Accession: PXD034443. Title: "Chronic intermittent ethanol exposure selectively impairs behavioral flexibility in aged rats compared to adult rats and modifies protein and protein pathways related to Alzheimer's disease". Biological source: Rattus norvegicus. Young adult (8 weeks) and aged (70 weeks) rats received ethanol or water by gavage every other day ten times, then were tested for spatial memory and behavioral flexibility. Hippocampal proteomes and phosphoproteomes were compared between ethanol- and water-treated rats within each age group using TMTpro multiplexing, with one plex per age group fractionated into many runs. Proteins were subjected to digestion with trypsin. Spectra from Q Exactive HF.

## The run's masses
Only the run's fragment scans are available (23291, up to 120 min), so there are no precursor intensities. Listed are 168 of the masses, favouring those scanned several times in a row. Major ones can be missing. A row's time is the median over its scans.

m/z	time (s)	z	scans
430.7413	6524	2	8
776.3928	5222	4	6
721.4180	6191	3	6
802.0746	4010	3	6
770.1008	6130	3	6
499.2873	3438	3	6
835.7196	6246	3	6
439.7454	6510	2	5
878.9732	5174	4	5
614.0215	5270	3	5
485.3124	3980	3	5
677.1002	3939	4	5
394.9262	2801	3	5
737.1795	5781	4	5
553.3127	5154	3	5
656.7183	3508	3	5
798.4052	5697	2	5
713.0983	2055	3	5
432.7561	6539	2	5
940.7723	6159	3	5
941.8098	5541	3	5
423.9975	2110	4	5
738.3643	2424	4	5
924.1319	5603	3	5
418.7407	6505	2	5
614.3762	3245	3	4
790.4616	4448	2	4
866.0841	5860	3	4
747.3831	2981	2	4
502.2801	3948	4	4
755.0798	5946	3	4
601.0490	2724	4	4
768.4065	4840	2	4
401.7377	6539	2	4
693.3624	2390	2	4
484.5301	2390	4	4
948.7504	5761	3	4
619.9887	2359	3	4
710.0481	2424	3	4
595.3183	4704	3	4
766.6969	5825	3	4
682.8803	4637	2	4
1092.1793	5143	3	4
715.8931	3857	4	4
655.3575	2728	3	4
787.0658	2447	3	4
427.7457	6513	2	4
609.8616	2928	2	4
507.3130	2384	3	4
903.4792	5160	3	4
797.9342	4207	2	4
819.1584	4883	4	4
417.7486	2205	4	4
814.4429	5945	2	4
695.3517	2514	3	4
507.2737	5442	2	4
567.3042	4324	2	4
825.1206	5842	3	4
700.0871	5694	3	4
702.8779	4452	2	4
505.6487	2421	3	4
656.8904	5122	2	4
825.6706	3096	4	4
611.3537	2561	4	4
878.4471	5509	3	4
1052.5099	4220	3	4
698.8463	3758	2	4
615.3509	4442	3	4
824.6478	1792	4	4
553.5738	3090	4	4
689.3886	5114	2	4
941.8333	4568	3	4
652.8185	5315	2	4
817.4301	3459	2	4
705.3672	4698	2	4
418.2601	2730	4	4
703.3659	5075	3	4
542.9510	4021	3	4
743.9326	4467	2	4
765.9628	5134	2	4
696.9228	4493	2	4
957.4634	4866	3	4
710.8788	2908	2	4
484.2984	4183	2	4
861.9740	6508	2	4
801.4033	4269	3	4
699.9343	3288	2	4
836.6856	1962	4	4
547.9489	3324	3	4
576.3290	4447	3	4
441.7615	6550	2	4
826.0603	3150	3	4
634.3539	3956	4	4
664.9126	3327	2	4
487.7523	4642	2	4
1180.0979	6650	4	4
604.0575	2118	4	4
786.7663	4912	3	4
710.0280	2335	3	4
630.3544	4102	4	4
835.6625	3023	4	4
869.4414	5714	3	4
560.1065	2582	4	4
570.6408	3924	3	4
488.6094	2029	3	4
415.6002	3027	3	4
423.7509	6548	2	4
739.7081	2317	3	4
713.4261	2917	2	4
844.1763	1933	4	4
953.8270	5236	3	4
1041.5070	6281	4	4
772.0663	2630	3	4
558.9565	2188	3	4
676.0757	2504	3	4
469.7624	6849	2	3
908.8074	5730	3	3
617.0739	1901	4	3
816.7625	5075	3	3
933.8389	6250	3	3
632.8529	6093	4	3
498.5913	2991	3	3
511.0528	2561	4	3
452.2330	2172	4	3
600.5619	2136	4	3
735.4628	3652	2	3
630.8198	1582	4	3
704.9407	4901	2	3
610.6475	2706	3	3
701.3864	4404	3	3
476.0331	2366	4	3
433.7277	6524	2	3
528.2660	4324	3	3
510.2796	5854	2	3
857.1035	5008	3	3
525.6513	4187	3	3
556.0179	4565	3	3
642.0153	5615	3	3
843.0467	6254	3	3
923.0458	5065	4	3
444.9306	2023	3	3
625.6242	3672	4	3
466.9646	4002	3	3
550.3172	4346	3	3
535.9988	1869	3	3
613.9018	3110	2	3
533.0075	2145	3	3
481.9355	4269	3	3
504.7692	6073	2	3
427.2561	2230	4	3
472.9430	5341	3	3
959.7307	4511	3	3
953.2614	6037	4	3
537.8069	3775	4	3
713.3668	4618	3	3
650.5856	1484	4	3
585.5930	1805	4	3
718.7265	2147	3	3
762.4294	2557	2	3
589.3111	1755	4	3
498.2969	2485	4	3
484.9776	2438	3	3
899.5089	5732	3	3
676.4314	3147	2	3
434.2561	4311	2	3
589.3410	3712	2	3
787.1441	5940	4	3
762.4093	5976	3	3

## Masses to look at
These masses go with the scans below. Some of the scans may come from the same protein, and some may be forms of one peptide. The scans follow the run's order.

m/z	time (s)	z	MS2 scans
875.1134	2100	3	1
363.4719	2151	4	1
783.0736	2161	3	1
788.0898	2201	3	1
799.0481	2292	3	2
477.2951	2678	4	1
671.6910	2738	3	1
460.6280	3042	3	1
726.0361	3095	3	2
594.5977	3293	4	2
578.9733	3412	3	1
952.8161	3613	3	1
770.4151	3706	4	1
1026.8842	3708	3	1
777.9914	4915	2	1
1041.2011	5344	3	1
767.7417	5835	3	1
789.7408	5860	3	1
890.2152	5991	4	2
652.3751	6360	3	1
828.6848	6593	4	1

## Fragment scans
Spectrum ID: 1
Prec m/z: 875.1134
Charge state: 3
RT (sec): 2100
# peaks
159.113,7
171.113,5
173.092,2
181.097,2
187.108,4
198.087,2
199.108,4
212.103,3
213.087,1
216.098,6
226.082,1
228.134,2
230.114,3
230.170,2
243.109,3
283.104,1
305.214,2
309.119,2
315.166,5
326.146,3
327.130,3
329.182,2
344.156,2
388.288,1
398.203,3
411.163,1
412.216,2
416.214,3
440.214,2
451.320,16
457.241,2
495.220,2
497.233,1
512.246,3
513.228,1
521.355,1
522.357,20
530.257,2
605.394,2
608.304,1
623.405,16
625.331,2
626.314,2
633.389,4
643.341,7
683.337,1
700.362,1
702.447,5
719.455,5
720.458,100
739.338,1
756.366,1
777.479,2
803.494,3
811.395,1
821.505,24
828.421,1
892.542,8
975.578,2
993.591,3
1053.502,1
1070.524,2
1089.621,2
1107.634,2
Peaks accounted for: 159.113 (a2); 171.113 (internal-LG); 173.092 (internal-TA); 181.097 (internal-TP-H2O); 187.108 (b2); 198.087 (internal-TN-H2O); 199.108 (internal-TP); 212.103 (internal-QT-H2O); 216.098 (internal-TN); 228.134 (internal-VQ); 230.114 (internal-QT); 243.109 (internal-QN); 305.214 (whole tag); 315.166 (b3); 326.146 (internal-QTN-H2O); 329.182 (internal-VQT); 344.156 (internal-QTN); 398.203 (b4-H2O); 416.214 (b4); 451.320 (y1); 457.241 (internal-QTNL); 512.246 (b5-H2O); 513.228 (b5-NH3); 522.357 (y2); 530.257 (b5); 605.394 (y3-H2O); 623.405 (y3); 625.331 (b6-H2O); 626.314 (b6-NH3); 643.341 (b6); 683.337 (b7-NH3); 700.362 (b7); 702.447 (y4-H2O); 720.458 (y4); 803.494 (y5-H2O); 811.395 (b8-NH3); 821.505 (y5); 828.421 (b8); 892.542 (y6); 975.578 (y7-H2O); 993.591 (y7); 1053.502 (b10-NH3); 1070.524 (b10); 1089.621 (y8-H2O); 1107.634 (y8)
Top hit: SVQTNLGQNQGSSSQNTATPTAK(tmtpro)
Confidence: almost certain, 99%
Source protein: Inverted formin 2 (Inf2, A0ABK0LVR6)

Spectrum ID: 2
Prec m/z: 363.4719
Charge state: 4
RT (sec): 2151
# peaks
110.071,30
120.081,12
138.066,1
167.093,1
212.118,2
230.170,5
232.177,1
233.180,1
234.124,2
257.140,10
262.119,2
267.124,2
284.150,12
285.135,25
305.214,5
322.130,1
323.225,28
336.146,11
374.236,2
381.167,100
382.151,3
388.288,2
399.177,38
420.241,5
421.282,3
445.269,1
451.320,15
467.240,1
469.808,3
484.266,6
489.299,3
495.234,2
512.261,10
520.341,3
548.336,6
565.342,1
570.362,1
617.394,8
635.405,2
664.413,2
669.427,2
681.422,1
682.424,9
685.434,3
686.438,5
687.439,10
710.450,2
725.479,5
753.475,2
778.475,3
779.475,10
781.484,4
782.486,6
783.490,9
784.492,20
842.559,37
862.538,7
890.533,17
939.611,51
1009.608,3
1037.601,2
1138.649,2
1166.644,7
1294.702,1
Peaks accounted for: 110.071 (Imm-H); 120.081 (Imm-F); 305.214 (whole tag); 451.320 (y1); 520.341 (y2-H2O); 617.394 (y3-H2O); 635.405 (y3); 862.538 (y5); 1009.608 (y6)
Top hit: (tmtpro)-HFNLPSK(tmtpro)
Confidence: highly likely, 90%
Source protein: TBC1 domain family member 24 (Tbc1d24, A0A0G2K5B0)

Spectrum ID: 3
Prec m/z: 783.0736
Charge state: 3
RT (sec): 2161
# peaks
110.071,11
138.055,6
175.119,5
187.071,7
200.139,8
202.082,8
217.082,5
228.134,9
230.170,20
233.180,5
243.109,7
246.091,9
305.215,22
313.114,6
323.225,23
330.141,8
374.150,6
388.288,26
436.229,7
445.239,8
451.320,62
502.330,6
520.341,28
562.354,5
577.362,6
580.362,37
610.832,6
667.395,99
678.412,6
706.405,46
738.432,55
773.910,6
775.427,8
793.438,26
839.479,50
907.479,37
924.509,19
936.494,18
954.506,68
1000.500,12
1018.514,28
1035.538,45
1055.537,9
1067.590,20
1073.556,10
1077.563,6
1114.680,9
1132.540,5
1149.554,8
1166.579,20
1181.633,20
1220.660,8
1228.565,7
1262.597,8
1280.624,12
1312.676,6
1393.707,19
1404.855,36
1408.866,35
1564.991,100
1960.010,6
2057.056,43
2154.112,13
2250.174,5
Peaks accounted for: 187.071 (internal-GE); 200.139 (internal-NL-CO); 202.082 (internal-SN); 217.082 (internal-ES); 228.134 (internal-NL); 243.109 (internal-NQ); 246.091 (internal-MN); 305.215 (whole tag); 330.141 (internal-SNQ); 374.150 (internal-NQM); 445.239 (b6-H2O 2+); 451.320 (y1); 502.330 (b2-H2O); 520.341 (b2); 562.354 (y2-H2O); 577.362 (b3); 580.362 (y2); 667.395 (y3); 678.412 (a4); 706.405 (b4); 738.432 (y4); 775.427 (b5-H2O); 793.438 (b5); 839.479 (y5); 907.479 (b6); 936.494 (y6-H2O); 954.506 (y6); 1018.514 (b7-NH3); 1035.538 (b7); 1067.590 (y7); 1149.554 (b8-NH3); 1166.579 (b8); 1181.633 (y8); 1280.624 (b9); 1312.676 (y9); 1393.707 (b10)
Top hit: SK(tmtpro)GESNQMNLDTASEK(tmtpro)
Confidence: almost certain, 99%
Source protein: E3 ubiquitin-protein ligase RING2 (Rnf2, A0A0G2JTP7)

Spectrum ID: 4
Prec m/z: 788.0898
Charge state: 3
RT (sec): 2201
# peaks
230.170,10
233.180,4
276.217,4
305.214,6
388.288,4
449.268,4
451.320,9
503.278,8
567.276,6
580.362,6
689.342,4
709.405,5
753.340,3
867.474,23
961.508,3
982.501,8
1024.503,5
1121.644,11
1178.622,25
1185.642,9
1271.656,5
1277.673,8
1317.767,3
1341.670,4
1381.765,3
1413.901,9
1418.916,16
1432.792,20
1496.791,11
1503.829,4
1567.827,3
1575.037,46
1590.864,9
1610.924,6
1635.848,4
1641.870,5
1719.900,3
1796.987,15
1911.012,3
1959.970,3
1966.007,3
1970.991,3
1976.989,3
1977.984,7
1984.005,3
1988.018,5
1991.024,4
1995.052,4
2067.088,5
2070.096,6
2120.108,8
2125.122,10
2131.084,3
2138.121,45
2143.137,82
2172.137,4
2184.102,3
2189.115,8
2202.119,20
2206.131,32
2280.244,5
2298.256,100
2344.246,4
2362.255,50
Peaks accounted for: nothing assigned
Top hit: no confident match

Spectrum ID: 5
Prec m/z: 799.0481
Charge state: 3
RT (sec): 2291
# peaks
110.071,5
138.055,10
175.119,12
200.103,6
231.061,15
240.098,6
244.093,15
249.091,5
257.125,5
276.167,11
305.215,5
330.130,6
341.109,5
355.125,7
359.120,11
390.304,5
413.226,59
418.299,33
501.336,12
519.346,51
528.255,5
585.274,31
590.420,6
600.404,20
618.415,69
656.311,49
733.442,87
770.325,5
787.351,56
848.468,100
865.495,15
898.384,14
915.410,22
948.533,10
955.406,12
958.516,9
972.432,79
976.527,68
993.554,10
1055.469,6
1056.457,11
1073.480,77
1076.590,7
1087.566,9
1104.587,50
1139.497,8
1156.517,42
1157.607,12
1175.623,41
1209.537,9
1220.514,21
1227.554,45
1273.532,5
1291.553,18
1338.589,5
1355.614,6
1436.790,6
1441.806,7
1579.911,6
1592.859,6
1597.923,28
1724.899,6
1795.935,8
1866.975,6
Peaks accounted for: 110.071 (Imm-H); 175.119 (y1); 200.103 (internal-QA); 231.061 (internal-DD); 244.093 (internal-DQ); 249.091 (internal-M(ox)T); 257.125 (internal-QQ); 276.167 (y2); 305.215 (whole tag); 330.130 (internal-VDD); 359.120 (internal-DDQ); 390.304 (a1); 413.226 (y3); 418.299 (b1); 501.336 (b2-H2O); 519.346 (b2); 528.255 (y4); 585.274 (y5); 590.420 (a3); 600.404 (b3-H2O); 618.415 (b3); 656.311 (y6); 733.442 (b4); 770.325 (y7-NH3); 787.351 (y7); 848.468 (b5); 898.384 (y8-NH3); 915.410 (y8); 948.533 (a6); 955.406 (y9-NH3); 958.516 (b6-H2O); 972.432 (y9); 976.527 (b6); 1055.469 (y10-H2O); 1056.457 (y10-NH3); 1073.480 (y10); 1076.590 (a7); 1087.566 (b7-NH3); 1104.587 (b7); 1156.517 (y11-CH4SO); 1157.607 (b8-H2O); 1175.623 (b8); 1220.514 (y11); 1227.554 (y12-CH4SO); 1273.532 (y12-H2O); 1291.553 (y12); 1355.614 (y13-CH4SO)
Top hit: (tmtpro)-LTVDDQQAM(ox)TGQMAGDHTR
Confidence: almost certain, 99%
Source protein: Neurexin-1 (Nrxn1, Q63372)

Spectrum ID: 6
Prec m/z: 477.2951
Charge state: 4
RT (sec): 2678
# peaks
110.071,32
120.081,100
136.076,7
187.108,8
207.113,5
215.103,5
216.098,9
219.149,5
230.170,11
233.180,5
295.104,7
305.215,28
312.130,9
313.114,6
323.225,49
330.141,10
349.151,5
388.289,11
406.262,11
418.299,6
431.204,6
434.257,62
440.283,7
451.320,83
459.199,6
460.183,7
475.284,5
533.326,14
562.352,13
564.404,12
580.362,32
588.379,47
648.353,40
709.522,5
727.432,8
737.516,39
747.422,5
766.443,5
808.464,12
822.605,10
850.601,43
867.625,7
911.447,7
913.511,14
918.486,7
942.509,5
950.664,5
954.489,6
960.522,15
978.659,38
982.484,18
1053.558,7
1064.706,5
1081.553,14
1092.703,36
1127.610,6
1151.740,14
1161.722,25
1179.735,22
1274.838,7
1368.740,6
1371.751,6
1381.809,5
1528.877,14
Peaks accounted for: 120.081 (Imm-F); 305.215 (whole tag); 312.130 (internal-QNS-H2O); 330.141 (internal-QNS); 349.151 (internal-NSF); 451.320 (y1); 562.352 (y2-H2O); 580.362 (y2); 709.522 (a1); 727.432 (y3); 737.516 (b1); 822.605 (a2); 850.601 (b2); 950.664 (a3); 978.659 (b3); 1064.706 (a4); 1092.703 (b4); 1151.740 (a5); 1161.722 (b5-H2O); 1179.735 (b5)
Top hit: (tmtpro)-K(tmtpro)IQNSFEK(tmtpro)
Confidence: almost certain, 99%
Source protein: Glycogen debranching enzyme (Agl, A6HVA9)

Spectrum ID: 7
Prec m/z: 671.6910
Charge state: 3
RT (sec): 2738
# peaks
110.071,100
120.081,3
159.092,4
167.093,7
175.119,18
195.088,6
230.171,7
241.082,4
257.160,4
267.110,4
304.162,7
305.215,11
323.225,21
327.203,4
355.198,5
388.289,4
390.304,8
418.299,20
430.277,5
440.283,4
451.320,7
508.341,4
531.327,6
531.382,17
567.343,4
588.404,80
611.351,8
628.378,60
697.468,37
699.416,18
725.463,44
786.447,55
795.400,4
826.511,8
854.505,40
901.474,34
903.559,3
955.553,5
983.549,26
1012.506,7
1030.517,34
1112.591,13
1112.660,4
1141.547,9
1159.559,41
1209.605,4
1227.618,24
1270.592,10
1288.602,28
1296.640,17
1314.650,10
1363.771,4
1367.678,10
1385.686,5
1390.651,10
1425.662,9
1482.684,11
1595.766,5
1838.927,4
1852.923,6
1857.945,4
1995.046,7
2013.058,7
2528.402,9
Peaks accounted for: 110.071 (Imm-H); 167.093 (internal-GH-CO); 175.119 (y1); 195.088 (internal-GH); 257.160 (y2-NH3); 267.110 (internal-HE); 305.215 (whole tag); 355.198 (internal-PTGV); 390.304 (a1); 418.299 (b1); 430.277 (y4); 531.327 (y5); 531.382 (b2); 588.404 (b3); 611.351 (y6-NH3); 628.378 (y6); 697.468 (a4); 699.416 (y7); 725.463 (b4); 786.447 (y8); 826.511 (a5); 854.505 (b5); 901.474 (y9); 955.553 (a6); 983.549 (b6); 1012.506 (y10-H2O); 1030.517 (y10); 1112.591 (b7); 1141.547 (y11-H2O); 1159.559 (y11); 1209.605 (b8-H2O); 1227.618 (b8); 1270.592 (y12-H2O); 1288.602 (y12); 1296.640 (b9-H2O); 1314.650 (b9); 1367.678 (b10-H2O); 1385.686 (b10); 1425.662 (y13); 1482.684 (y14); 1595.766 (y15); 2013.058 (parent)
Top hit: (tmtpro)-LIGHEEEDSAPTGVVR
Confidence: almost certain, 99%
Source protein: Ac2-233 (Igtp, Q7TPJ1)

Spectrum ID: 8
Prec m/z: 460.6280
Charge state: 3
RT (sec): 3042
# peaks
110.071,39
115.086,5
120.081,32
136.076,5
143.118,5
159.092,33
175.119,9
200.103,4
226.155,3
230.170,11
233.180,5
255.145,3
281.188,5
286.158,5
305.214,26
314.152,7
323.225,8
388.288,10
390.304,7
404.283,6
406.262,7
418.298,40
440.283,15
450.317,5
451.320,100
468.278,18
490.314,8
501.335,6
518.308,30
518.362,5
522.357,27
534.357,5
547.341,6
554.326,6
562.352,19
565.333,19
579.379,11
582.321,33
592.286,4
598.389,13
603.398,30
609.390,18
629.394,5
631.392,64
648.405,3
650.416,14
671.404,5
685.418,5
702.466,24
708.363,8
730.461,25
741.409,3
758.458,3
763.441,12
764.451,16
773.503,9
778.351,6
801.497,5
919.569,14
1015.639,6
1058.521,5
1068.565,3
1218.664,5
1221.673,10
Peaks accounted for: 120.081 (Imm-F); 305.214 (whole tag); 451.320 (y1); 490.314 (a4); 518.308 (b4); 562.352 (y2-NH3); 579.379 (y2); 603.398 (a5); 631.392 (b5); 650.416 (y3); 702.466 (a6); 730.461 (b6); 773.503 (a7); 801.497 (b7)
Top hit: RLTFLVAQK(tmtpro)
Confidence: almost certain, 99%
Source protein: Acetyl-CoA carboxylase 1 (Acaca, P11497)

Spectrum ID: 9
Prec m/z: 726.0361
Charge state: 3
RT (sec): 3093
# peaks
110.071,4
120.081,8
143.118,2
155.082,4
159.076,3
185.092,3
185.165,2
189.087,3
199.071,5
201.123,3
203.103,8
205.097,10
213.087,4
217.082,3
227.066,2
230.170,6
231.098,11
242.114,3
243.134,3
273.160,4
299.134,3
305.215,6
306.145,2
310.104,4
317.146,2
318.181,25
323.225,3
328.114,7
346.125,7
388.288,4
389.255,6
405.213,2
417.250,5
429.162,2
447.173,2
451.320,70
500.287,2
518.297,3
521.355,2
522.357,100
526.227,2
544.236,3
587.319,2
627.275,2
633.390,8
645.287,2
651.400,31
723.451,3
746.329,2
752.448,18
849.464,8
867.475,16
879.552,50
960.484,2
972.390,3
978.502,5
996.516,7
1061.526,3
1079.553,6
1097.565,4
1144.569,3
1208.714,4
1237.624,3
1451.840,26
Peaks accounted for: 120.081 (Imm-F); 159.076 (internal-SA); 185.092 (internal-TT-H2O); 189.087 (internal-TS); 199.071 (internal-DT-H2O); 201.123 (internal-VT); 203.103 (internal-TT); 205.097 (b2); 213.087 (internal-TE-H2O); 217.082 (internal-DT); 231.098 (internal-TE); 305.215 (whole tag); 317.146 (internal-SAGT); 318.181 (b3); 328.114 (internal-TED-H2O); 346.125 (internal-TED); 389.255 (a4); 417.250 (b4); 447.173 (internal-TTED); 451.320 (y1); 500.287 (b5-H2O); 518.297 (b5); 522.357 (y2); 587.319 (b6-H2O); 633.390 (y3-H2O); 651.400 (y3); 752.448 (y4); 849.464 (y5-H2O); 867.475 (y5); 960.484 (b11-H2O); 996.516 (y6); 1061.526 (b12-H2O); 1097.565 (y7); 1237.624 (y9-H2O)
Top hit: FGIVTSSAGTGTTEDTEAK(tmtpro)
Confidence: almost certain, 99%
Source protein: SAP domain-containing ribonucleoprotein (Sarnp, Q498U4)

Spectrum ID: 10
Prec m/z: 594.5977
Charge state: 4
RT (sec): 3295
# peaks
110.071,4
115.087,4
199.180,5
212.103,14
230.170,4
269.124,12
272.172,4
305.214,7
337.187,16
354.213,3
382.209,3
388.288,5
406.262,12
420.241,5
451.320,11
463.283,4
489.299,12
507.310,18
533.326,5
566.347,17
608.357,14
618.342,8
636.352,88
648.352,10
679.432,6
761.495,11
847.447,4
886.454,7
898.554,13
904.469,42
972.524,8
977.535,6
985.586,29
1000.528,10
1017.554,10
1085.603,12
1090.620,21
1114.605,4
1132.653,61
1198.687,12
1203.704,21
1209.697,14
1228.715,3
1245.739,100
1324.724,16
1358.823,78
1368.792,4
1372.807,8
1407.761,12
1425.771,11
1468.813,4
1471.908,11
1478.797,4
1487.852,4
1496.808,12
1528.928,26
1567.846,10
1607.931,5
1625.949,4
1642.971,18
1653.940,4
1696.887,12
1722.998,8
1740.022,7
Peaks accounted for: 110.071 (Imm-H); 212.103 (internal-PN); 269.124 (internal-PNG); 272.172 (y2); 305.214 (whole tag); 382.209 (internal-PNGL); 406.262 (b1); 489.299 (b2-H2O); 507.310 (b2); 608.357 (a3); 618.342 (b3-H2O); 636.352 (b3); 761.495 (y4); 847.447 (b5); 886.454 (b6-H2O); 898.554 (y5); 904.469 (b6); 985.586 (y6); 1000.528 (b7-NH3); 1017.554 (b7); 1132.653 (y7); 1228.715 (y8-NH3); 1245.739 (y8); 1358.823 (y9); 1471.908 (y10); 1528.928 (y11); 1625.949 (y12-NH3); 1642.971 (y12); 1722.998 (y13-NH3); 1740.022 (y13)
Top hit: (tmtpro)-TTEPNGLILFSHGK(tmtpro)PR
Confidence: almost certain, 99%
Source protein: Neurexin-1 (Nrxn1, Q63372)

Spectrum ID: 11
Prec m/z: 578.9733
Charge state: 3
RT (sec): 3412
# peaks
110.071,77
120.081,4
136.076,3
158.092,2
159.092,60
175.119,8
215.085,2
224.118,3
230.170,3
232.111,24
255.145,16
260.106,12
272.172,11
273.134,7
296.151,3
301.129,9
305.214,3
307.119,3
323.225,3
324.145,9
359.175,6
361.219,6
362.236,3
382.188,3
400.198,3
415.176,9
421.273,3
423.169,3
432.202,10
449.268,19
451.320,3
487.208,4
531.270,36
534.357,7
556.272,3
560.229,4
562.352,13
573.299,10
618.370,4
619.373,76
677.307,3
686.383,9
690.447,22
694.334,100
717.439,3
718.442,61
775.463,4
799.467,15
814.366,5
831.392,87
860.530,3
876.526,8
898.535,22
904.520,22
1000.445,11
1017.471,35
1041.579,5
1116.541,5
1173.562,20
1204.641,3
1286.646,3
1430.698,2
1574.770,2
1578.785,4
Peaks accounted for: 110.071 (Imm-H); 136.076 (Imm-Y); 158.092 (y1-NH3); 159.092 (Imm-W); 175.119 (y1); 232.111 (internal-VC(cam)-CO); 255.145 (y2-NH3); 260.106 (internal-VC(cam)); 272.172 (y2); 273.134 (internal-HY-CO); 296.151 (internal-WH-CO); 301.129 (internal-HY); 305.214 (whole tag); 324.145 (internal-WH); 362.236 (b1); 400.198 (internal-HYV); 415.176 (y3-NH3); 421.273 (a2); 423.169 (internal-YVC(cam)); 432.202 (y3); 449.268 (b2); 487.208 (internal-WHY); 531.270 (y4); 534.357 (a3); 560.229 (internal-HYVC(cam)); 562.352 (b3); 573.299 (parent-NH3 3+); 619.373 (b4); 677.307 (y5-NH3); 690.447 (a5); 694.334 (y5); 718.442 (b5); 814.366 (y6-NH3); 831.392 (y6); 876.526 (a6); 904.520 (b6); 1000.445 (y7-NH3); 1017.471 (y7); 1041.579 (b7); 1116.541 (y8); 1173.562 (y9); 1204.641 (b8); 1286.646 (y10)
Top hit: (tmtpro)-GSIGVWHYVC(cam)PR
Confidence: almost certain, 99%
Source protein: Sodium-dependent neutral amino acid transporter SLC6A17 (Slc6a17, P31662)

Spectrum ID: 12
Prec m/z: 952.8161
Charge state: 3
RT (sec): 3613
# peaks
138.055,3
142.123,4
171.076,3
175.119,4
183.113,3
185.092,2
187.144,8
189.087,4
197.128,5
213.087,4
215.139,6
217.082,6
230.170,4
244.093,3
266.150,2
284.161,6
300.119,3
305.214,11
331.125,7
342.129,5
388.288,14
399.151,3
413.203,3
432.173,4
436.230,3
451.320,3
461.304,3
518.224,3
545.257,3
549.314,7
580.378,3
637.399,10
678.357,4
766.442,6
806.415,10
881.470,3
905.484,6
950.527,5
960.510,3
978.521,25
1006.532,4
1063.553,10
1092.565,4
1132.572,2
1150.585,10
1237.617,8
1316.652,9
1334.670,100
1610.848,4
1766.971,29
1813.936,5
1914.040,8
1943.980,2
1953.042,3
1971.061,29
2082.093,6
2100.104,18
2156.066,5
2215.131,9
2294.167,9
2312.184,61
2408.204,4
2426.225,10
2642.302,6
Peaks accounted for: 171.076 (internal-TS-H2O); 175.119 (y1); 185.092 (internal-PS); 187.144 (a2); 189.087 (internal-TS); 197.128 (b2-H2O); 213.087 (internal-PD); 215.139 (b2); 217.082 (internal-SE); 244.093 (internal-EN); 284.161 (b3-H2O); 305.214 (whole tag); 331.125 (internal-SEN); 342.129 (internal-PDE); 399.151 (internal-PDEG); 413.203 (b4-H2O); 432.173 (internal-TSEN); 436.230 (y3); 545.257 (b5); 549.314 (y4); 580.378 (internal-FK(tmtpro)); 637.399 (internal-GFK(tmtpro)); 678.357 (y5); 766.442 (internal-EGFK(tmtpro)); 806.415 (y6); 905.484 (y7); 978.521 (internal-PDEGFK(tmtpro)); 1006.532 (y8); 1063.553 (y9); 1132.572 (y10-H2O); 1150.585 (y10); 1237.617 (y11); 1316.652 (y12-H2O); 1334.670 (y12); 1766.971 (y13); 1914.040 (y14); 1953.042 (y15-H2O); 1971.061 (y15); 2082.093 (y16-H2O); 2100.104 (y16); 2215.131 (y17); 2294.167 (y18-H2O); 2312.184 (y18); 2408.204 (y19-H2O); 2426.225 (y19); 2642.302 (y21)
Top hit: ITSENPDEGFK(tmtpro)PSSGTVQELNFR
Confidence: almost certain, 99%
Source protein: Acetyl-CoA carboxylase 1 (Acaca, P11497)

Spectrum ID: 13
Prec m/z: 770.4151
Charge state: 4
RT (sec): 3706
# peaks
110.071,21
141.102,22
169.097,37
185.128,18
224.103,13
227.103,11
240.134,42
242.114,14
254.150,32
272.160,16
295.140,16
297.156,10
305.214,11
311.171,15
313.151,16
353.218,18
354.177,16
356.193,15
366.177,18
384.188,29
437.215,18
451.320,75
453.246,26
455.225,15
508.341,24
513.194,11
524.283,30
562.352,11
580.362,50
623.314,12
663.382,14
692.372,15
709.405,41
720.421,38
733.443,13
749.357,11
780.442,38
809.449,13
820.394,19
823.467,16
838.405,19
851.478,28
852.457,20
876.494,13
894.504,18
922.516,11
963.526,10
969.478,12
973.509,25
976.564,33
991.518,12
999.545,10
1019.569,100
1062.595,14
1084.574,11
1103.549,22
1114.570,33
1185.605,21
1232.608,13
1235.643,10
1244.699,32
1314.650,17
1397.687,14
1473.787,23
Peaks accounted for: 141.102 (internal-PA-CO); 169.097 (internal-PA); 185.128 (b2); 224.103 (internal-PGS-H2O); 240.134 (internal-AAP); 242.114 (internal-PGS); 254.150 (b3-H2O); 272.160 (b3); 297.156 (internal-AAPG); 305.214 (whole tag); 311.171 (internal-AAPA); 313.151 (internal-APGS); 353.218 (b4-H2O); 354.177 (internal-PAGGA); 384.188 (internal-PGSAA); 451.320 (y1); 453.246 (y6-NH3 2+); 455.225 (internal-PAAGSA); 562.352 (y2-H2O); 580.362 (y2); 692.372 (y3-NH3); 709.405 (y3); 780.442 (y4); 823.467 (b10); 851.478 (y5); 876.494 (b11-H2O); 894.504 (b11); 922.516 (y6); 991.518 (y20-NH3 2+); 1019.569 (y7); 1062.595 (b13-H2O); 1473.787 (y13)
Top hit: LASVPAGGAVAVSAAPGSAAPAAGSAPAAAEEK(tmtpro)
Confidence: highly likely, 90%
Source protein: Large ribosomal subunit protein P2 (Rplp2, P02401)

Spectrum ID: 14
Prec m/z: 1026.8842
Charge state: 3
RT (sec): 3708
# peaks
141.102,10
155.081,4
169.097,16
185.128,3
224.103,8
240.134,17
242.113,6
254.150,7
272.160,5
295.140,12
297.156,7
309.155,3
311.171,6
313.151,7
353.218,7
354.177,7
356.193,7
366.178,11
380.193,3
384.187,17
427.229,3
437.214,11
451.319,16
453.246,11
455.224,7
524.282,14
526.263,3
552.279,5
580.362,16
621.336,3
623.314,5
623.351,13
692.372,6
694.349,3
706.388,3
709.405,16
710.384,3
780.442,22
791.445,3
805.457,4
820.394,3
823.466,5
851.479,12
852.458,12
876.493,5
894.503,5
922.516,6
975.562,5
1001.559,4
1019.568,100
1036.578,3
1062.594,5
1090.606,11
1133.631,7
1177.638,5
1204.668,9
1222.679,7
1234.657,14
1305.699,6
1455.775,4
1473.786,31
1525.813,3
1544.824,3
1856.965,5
Same neutral mass as scan 13, at another charge and at about the same time. Shared peaks include that scan's y1, y2, y3, y4, y5, y6, y7 and y13.
Peaks accounted for: 141.102 (internal-PA-CO); 155.081 (internal-PG); 169.097 (internal-PA); 185.128 (b2); 224.103 (internal-PGS-H2O); 240.134 (internal-AAP); 242.113 (internal-PGS); 254.150 (b3-H2O); 272.160 (b3); 297.156 (internal-AAPG); 311.171 (internal-AAPA); 313.151 (internal-APGS); 353.218 (b4-H2O); 354.177 (internal-PAGGA); 384.187 (internal-PGSAA); 451.319 (y1); 453.246 (y6-NH3 2+); 455.224 (internal-PAAGSA); 580.362 (y2); 692.372 (y3-NH3); 706.388 (b9-H2O); 709.405 (y3); 780.442 (y4); 805.457 (b10-H2O); 823.466 (b10); 851.479 (y5); 876.493 (b11-H2O); 894.503 (b11); 922.516 (y6); 975.562 (b12-H2O); 1001.559 (y7-H2O); 1019.568 (y7); 1062.594 (b13-H2O); 1090.606 (y8); 1133.631 (b14-H2O); 1177.638 (y9); 1204.668 (b15-H2O); 1222.679 (b15); 1234.657 (y10); 1305.699 (y11); 1455.775 (y13-H2O); 1473.786 (y13); 1544.824 (y14); 1856.965 (y18)
Top hit: LASVPAGGAVAVSAAPGSAAPAAGSAPAAAEEK(tmtpro)
Confidence: almost certain, 99%
Source protein: Large ribosomal subunit protein P2 (Rplp2, P02401)

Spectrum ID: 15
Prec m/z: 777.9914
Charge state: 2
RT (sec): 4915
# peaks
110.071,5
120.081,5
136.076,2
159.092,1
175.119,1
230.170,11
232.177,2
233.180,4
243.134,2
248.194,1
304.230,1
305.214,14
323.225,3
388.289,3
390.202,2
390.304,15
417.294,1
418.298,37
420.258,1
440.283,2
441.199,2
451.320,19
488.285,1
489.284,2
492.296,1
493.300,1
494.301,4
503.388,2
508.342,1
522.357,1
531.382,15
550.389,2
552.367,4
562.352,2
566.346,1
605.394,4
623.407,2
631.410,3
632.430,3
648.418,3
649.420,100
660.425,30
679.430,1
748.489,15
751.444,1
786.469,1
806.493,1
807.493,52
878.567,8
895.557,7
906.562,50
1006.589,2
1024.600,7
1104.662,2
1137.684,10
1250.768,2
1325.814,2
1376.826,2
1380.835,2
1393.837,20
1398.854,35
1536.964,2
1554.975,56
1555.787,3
Peaks accounted for: 120.081 (Imm-F); 243.134 (internal-IE); 305.214 (whole tag); 390.202 (internal-IEF); 390.304 (a1); 418.298 (b1); 451.320 (y1); 503.388 (a2); 531.382 (b2); 552.367 (y2); 631.410 (y3-H2O); 632.430 (a3); 649.420 (y3); 660.425 (b3); 748.489 (y4); 807.493 (b4); 878.567 (a5); 895.557 (y5); 906.562 (b5); 1006.589 (y6-H2O); 1024.600 (y6); 1104.662 (b7); 1137.684 (y7); 1554.975 (parent)
Top hit: (tmtpro)-IIEFVPTK(tmtpro)
Confidence: almost certain, 99%
Source protein: Acetyl-CoA carboxylase 1 (Acaca, P11497)

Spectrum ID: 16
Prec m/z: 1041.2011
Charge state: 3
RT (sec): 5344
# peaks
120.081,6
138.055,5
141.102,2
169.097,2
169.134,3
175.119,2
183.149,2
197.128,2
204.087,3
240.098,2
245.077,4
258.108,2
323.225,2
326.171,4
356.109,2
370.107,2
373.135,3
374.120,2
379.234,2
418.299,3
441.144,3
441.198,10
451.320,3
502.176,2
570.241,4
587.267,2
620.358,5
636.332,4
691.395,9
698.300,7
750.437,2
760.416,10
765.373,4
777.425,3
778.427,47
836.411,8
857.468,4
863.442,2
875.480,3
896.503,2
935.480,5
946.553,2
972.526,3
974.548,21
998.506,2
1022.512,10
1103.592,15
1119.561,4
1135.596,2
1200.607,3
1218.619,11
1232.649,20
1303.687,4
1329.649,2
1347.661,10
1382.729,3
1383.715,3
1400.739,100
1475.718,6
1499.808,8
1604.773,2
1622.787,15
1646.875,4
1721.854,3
Peaks accounted for: 120.081 (Imm-F); 141.102 (internal-PA-CO); 169.097 (internal-PA); 169.134 (internal-PV-CO); 175.119 (y1); 197.128 (internal-PV); 240.098 (internal-EQ-H2O); 245.077 (internal-ED); 258.108 (internal-EQ); 326.171 (internal-PVE); 356.109 (internal-EDE-H2O); 373.135 (internal-DEQ); 374.120 (internal-EDE); 379.234 (internal-PAPL); 418.299 (b1); 441.198 (internal-PVED); 502.176 (internal-EDEQ); 570.241 (internal-PVEDE); 620.358 (b3); 636.332 (y6); 691.395 (b4); 698.300 (internal-PVEDEQ); 750.437 (a5); 760.416 (b5-H2O); 765.373 (y7); 778.427 (b5); 836.411 (y8); 857.468 (b6-H2O); 875.480 (b6); 935.480 (y9); 946.553 (a7); 974.548 (b7); 1022.512 (y10); 1103.592 (b8); 1135.596 (y11); 1200.607 (b9-H2O); 1218.619 (b9); 1232.649 (y12); 1303.687 (y13); 1329.649 (b10-H2O); 1347.661 (b10); 1382.729 (y14-H2O); 1383.715 (y14-NH3); 1400.739 (y14); 1475.718 (b11); 1499.808 (y15); 1604.773 (b12-H2O); 1622.787 (b12); 1646.875 (y16); 1721.854 (b13)
Top hit: (tmtpro)-LSDASPVEDEQFVPAPLSVAETSSSVR
Confidence: almost certain, 99%
Source protein: Kinectin 1 (Ktn1, A0A8I6A4W2)

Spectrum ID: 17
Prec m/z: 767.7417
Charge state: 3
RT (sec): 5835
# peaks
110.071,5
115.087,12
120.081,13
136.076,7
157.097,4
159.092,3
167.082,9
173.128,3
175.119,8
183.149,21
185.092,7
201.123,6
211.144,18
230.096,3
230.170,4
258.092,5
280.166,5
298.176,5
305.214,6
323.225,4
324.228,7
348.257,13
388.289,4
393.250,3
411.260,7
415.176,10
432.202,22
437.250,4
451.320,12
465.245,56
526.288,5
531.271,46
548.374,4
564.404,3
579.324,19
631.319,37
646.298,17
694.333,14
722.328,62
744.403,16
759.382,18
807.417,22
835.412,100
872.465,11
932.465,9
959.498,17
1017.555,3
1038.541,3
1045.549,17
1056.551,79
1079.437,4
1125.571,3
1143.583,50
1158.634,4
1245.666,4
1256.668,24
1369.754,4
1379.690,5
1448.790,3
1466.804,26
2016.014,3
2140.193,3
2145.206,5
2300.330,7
Peaks accounted for: 157.097 (internal-SP-CO); 167.082 (internal-SP-H2O); 173.128 (internal-LS-CO); 175.119 (y1); 183.149 (internal-LP-CO); 185.092 (internal-SP); 201.123 (internal-LS); 211.144 (internal-LP); 230.096 (internal-PC(cam)-CO); 258.092 (internal-PC(cam)); 280.166 (internal-LSP-H2O); 298.176 (internal-LSP); 305.214 (whole tag); 324.228 (internal-LPL); 411.260 (internal-PLLS); 415.176 (y3-NH3); 432.202 (y3); 437.250 (a1); 465.245 (b1); 526.288 (internal-PSLLD); 531.271 (y4); 646.298 (y5); 694.333 (a3); 722.328 (b3); 759.382 (y6); 807.417 (a4); 835.412 (b4); 872.465 (y7); 932.465 (b5); 959.498 (y8); 1017.555 (a6); 1038.541 (y9-H2O); 1045.549 (b6); 1056.551 (y9); 1125.571 (y10-H2O); 1143.583 (y10); 1158.634 (b7); 1245.666 (b8); 1256.668 (y11); 1369.754 (y12); 1448.790 (y13-H2O); 1466.804 (y13)
Top hit: (tmtpro)-C(cam)PC(cam)LPLLSPSLLDVPC(cam)R
Confidence: almost certain, 99%
Source protein: Glycogen debranching enzyme (Agl, A6HVA9)

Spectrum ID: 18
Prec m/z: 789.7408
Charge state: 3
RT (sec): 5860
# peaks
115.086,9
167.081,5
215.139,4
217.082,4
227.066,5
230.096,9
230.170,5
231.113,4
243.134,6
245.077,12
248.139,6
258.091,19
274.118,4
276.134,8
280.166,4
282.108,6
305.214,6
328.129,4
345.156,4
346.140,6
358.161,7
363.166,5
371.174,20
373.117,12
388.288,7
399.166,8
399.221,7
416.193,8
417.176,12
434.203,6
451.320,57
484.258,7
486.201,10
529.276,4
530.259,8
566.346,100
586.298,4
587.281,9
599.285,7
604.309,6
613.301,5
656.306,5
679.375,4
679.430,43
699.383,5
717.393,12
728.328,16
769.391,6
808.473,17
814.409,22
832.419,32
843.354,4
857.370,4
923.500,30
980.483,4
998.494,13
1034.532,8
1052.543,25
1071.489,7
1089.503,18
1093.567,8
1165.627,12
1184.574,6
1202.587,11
Peaks accounted for: 215.139 (internal-LE-CO); 217.082 (internal-ED-CO); 227.066 (internal-ED-H2O); 230.096 (internal-PC(cam)-CO); 243.134 (internal-LE); 245.077 (internal-ED); 248.139 (a2); 258.091 (internal-PC(cam)); 276.134 (b2); 305.214 (whole tag); 345.156 (b3-H2O); 346.140 (b3-NH3); 358.161 (internal-LED); 363.166 (b3); 371.174 (internal-PC(cam)L); 373.117 (internal-DPC(cam)); 399.221 (internal-LGLD); 416.193 (b4-H2O); 417.176 (b4-NH3); 434.203 (b4); 451.320 (y1); 484.258 (internal-PC(cam)LL); 486.201 (internal-LDPC(cam)); 529.276 (b5-H2O); 530.259 (b5-NH3); 566.346 (y2); 586.298 (b6-H2O); 587.281 (b6-NH3); 604.309 (b6); 613.301 (internal-PC(cam)LLE); 679.430 (y3); 699.383 (b7-H2O); 717.393 (b7); 728.328 (internal-PC(cam)LLED); 808.473 (y4); 814.409 (b8-H2O); 832.419 (b8); 923.500 (y5); 1034.532 (y6-H2O); 1052.543 (y6); 1071.489 (b10-H2O); 1089.503 (b10); 1165.627 (y7); 1184.574 (b11-H2O); 1202.587 (b11)
Top hit: QFSALGLDPC(cam)LLEDELDK(tmtpro)
Confidence: almost certain, 99%
Source protein: Sodium-dependent neutral amino acid transporter SLC6A17 (Slc6a17, P31662)

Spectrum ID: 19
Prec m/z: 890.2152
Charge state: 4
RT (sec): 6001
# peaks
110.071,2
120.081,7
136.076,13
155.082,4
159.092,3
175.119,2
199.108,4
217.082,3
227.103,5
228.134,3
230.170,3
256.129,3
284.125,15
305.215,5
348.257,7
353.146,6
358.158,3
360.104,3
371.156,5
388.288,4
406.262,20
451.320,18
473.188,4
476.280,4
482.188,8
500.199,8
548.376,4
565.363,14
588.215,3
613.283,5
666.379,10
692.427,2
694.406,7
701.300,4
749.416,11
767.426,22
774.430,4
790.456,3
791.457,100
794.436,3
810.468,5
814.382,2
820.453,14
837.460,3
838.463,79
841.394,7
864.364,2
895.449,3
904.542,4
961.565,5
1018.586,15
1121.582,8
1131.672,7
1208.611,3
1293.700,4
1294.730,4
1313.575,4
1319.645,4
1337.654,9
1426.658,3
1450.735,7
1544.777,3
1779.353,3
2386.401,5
Peaks accounted for: 136.076 (Imm-Y); 155.082 (internal-PG); 199.108 (internal-PE-CO); 217.082 (internal-ES); 227.103 (internal-PE); 228.134 (internal-LGG); 284.125 (internal-PGE); 305.215 (whole tag); 358.158 (internal-DEL); 360.104 (internal-DDE); 371.156 (internal-PGES); 406.262 (b1); 451.320 (y1); 473.188 (internal-LDDE); 500.199 (internal-PGESE); 565.363 (y2); 613.283 (internal-PGESEI); 666.379 (b3); 694.406 (y3); 749.416 (b4-H2O); 767.426 (b4); 774.430 (y4-NH3); 791.457 (y4); 810.468 (a5); 820.453 (b5-H2O); 838.463 (b5); 904.542 (y5); 961.565 (y6); 1018.586 (y7); 1121.582 (b8); 1131.672 (y8); 1208.611 (b9); 1294.730 (y9); 1319.645 (b10-H2O); 1337.654 (b10); 1450.735 (b11)
Top hit: (tmtpro)-TPYTAPGESEILDLDDELYLGGLPENK(tmtpro)
Confidence: almost certain, 99%
Source protein: Neurexin-1 (Nrxn1, Q63372)

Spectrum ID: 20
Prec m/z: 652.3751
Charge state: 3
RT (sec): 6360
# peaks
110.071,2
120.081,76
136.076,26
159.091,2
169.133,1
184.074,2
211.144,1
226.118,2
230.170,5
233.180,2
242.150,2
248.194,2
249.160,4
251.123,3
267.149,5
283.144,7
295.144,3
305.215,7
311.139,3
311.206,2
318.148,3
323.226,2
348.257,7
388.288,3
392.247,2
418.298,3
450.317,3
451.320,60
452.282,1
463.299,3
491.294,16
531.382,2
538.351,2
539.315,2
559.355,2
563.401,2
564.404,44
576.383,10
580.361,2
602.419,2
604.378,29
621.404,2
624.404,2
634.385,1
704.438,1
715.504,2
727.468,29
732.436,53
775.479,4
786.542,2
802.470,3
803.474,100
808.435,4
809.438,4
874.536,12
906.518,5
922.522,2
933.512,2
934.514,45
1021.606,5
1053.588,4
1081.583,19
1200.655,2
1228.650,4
Peaks accounted for: 120.081 (Imm-F); 136.076 (Imm-Y); 159.091 (Imm-W); 242.150 (internal-LQ); 267.149 (internal-FF-CO); 283.144 (internal-FY-CO); 295.144 (internal-FF); 305.215 (whole tag); 311.139 (internal-FY); 451.320 (y1); 463.299 (a1); 491.294 (b1); 564.404 (y2); 576.383 (a2); 604.378 (b2); 704.438 (a3); 727.468 (y3); 732.436 (b3); 775.479 (a4); 803.474 (b4); 874.536 (y4); 906.518 (a5); 934.514 (b5); 1021.606 (y5); 1053.588 (a6); 1081.583 (b6); 1200.655 (a7); 1228.650 (b7)
Top hit: (tmtpro)-WLQAMFFYLK(tmtpro)
Confidence: almost certain, 99%
Source protein: Glycogen debranching enzyme (Agl, A6HVA9)

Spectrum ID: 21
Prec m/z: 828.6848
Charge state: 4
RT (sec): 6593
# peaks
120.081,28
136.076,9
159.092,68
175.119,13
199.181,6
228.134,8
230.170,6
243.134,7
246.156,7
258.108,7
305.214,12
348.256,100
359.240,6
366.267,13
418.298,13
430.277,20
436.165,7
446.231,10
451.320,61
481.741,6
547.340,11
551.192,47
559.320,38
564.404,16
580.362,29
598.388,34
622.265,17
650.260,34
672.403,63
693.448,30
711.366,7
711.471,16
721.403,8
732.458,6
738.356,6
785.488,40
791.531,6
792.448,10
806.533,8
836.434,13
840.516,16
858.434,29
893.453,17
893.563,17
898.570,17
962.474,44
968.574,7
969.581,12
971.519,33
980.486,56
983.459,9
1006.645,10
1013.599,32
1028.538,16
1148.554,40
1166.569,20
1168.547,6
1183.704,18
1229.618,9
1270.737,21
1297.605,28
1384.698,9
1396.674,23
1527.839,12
Peaks accounted for: 120.081 (Imm-F); 159.092 (Imm-W); 175.119 (y1); 228.134 (internal-VQ); 243.134 (internal-LE); 246.156 (y2); 258.108 (internal-EQ); 305.214 (whole tag); 359.240 (y3); 418.298 (b1); 430.277 (y4); 547.340 (b2); 559.320 (y5); 672.403 (y6); 721.403 (b4); 785.488 (y7); 836.434 (b5); 893.453 (b6); 898.570 (y8); 962.474 (b7-H2O); 980.486 (b7); 1013.599 (y9); 1148.554 (b8-H2O); 1166.569 (b8); 1183.704 (y11); 1270.737 (y12); 1297.605 (b9); 1396.674 (b10); 1527.839 (y14)
Top hit: (tmtpro)-LESSDGSWMVQFLEQSGLDLLLEALAR
Confidence: almost certain, 99%
Source protein: Inverted formin 2 (Inf2, A0ABK0LVR6)

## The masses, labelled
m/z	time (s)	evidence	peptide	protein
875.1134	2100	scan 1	SVQTNLGQNQGSSSQNTATPTAK(tmtpro)	Inf2
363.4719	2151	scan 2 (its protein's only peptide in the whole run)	(tmtpro)-HFNLPSK(tmtpro)	Tbc1d24 (rests on one peptide)
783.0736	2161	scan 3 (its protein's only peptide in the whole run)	SK(tmtpro)GESNQMNLDTASEK(tmtpro)	Rnf2 (rests on one peptide)
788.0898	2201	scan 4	not assigned	-
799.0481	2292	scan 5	(tmtpro)-LTVDDQQAM(ox)TGQMAGDHTR	Nrxn1
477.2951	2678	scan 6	(tmtpro)-K(tmtpro)IQNSFEK(tmtpro)	Agl
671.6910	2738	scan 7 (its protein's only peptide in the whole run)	(tmtpro)-LIGHEEEDSAPTGVVR	Igtp (rests on one peptide)
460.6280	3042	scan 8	RLTFLVAQK(tmtpro)	Acaca
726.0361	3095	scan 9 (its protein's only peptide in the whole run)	FGIVTSSAGTGTTEDTEAK(tmtpro)	Sarnp (rests on one peptide)
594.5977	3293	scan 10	(tmtpro)-TTEPNGLILFSHGK(tmtpro)PR	Nrxn1
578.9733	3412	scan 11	(tmtpro)-GSIGVWHYVC(cam)PR	Slc6a17
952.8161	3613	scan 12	ITSENPDEGFK(tmtpro)PSSGTVQELNFR	Acaca
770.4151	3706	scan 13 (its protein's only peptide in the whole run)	LASVPAGGAVAVSAAPGSAAPAAGSAPAAAEEK(tmtpro)	Rplp2 (rests on one peptide)
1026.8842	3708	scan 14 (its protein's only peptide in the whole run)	LASVPAGGAVAVSAAPGSAAPAAGSAPAAAEEK(tmtpro)	Rplp2 (rests on one peptide)
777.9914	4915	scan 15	(tmtpro)-IIEFVPTK(tmtpro)	Acaca
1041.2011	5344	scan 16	(tmtpro)-LSDASPVEDEQFVPAPLSVAETSSSVR	Ktn1
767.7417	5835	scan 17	(tmtpro)-C(cam)PC(cam)LPLLSPSLLDVPC(cam)R	Agl
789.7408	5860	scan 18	QFSALGLDPC(cam)LLEDELDK(tmtpro)	Slc6a17
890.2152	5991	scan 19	(tmtpro)-TPYTAPGESEILDLDDELYLGGLPENK(tmtpro)	Nrxn1
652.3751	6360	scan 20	(tmtpro)-WLQAMFFYLK(tmtpro)	Agl
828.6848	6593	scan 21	(tmtpro)-LESSDGSWMVQFLEQSGLDLLLEALAR	Inf2

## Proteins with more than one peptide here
- Scans 1 and 21: 2 peptides of Inverted formin 2 (Inf2, A0ABK0LVR6). These scans cover residues 82-108 and 384-406 of its 1286 residues.
- Scans 5, 10 and 19: 3 peptides of Neurexin-1 (Nrxn1, Q63372). These scans cover residues 533-548, 619-645 and 846-864 of its 1530 residues.
- Scans 6, 17 and 20: 3 peptides of Glycogen debranching enzyme (Agl, A6HVA9). These scans cover residues 987-996, 1053-1069 and 1330-1337 of its 1532 residues.
- Scans 8, 12 and 15: 3 peptides of Acetyl-CoA carboxylase 1 (Acaca, P11497). These scans cover residues 509-531, 1325-1333 and 1921-1928 of its 2345 residues.
- Scans 11 and 18: 2 peptides of Sodium-dependent neutral amino acid transporter SLC6A17 (Slc6a17, P31662). These scans cover residues 127-138 and 416-433 of its 727 residues.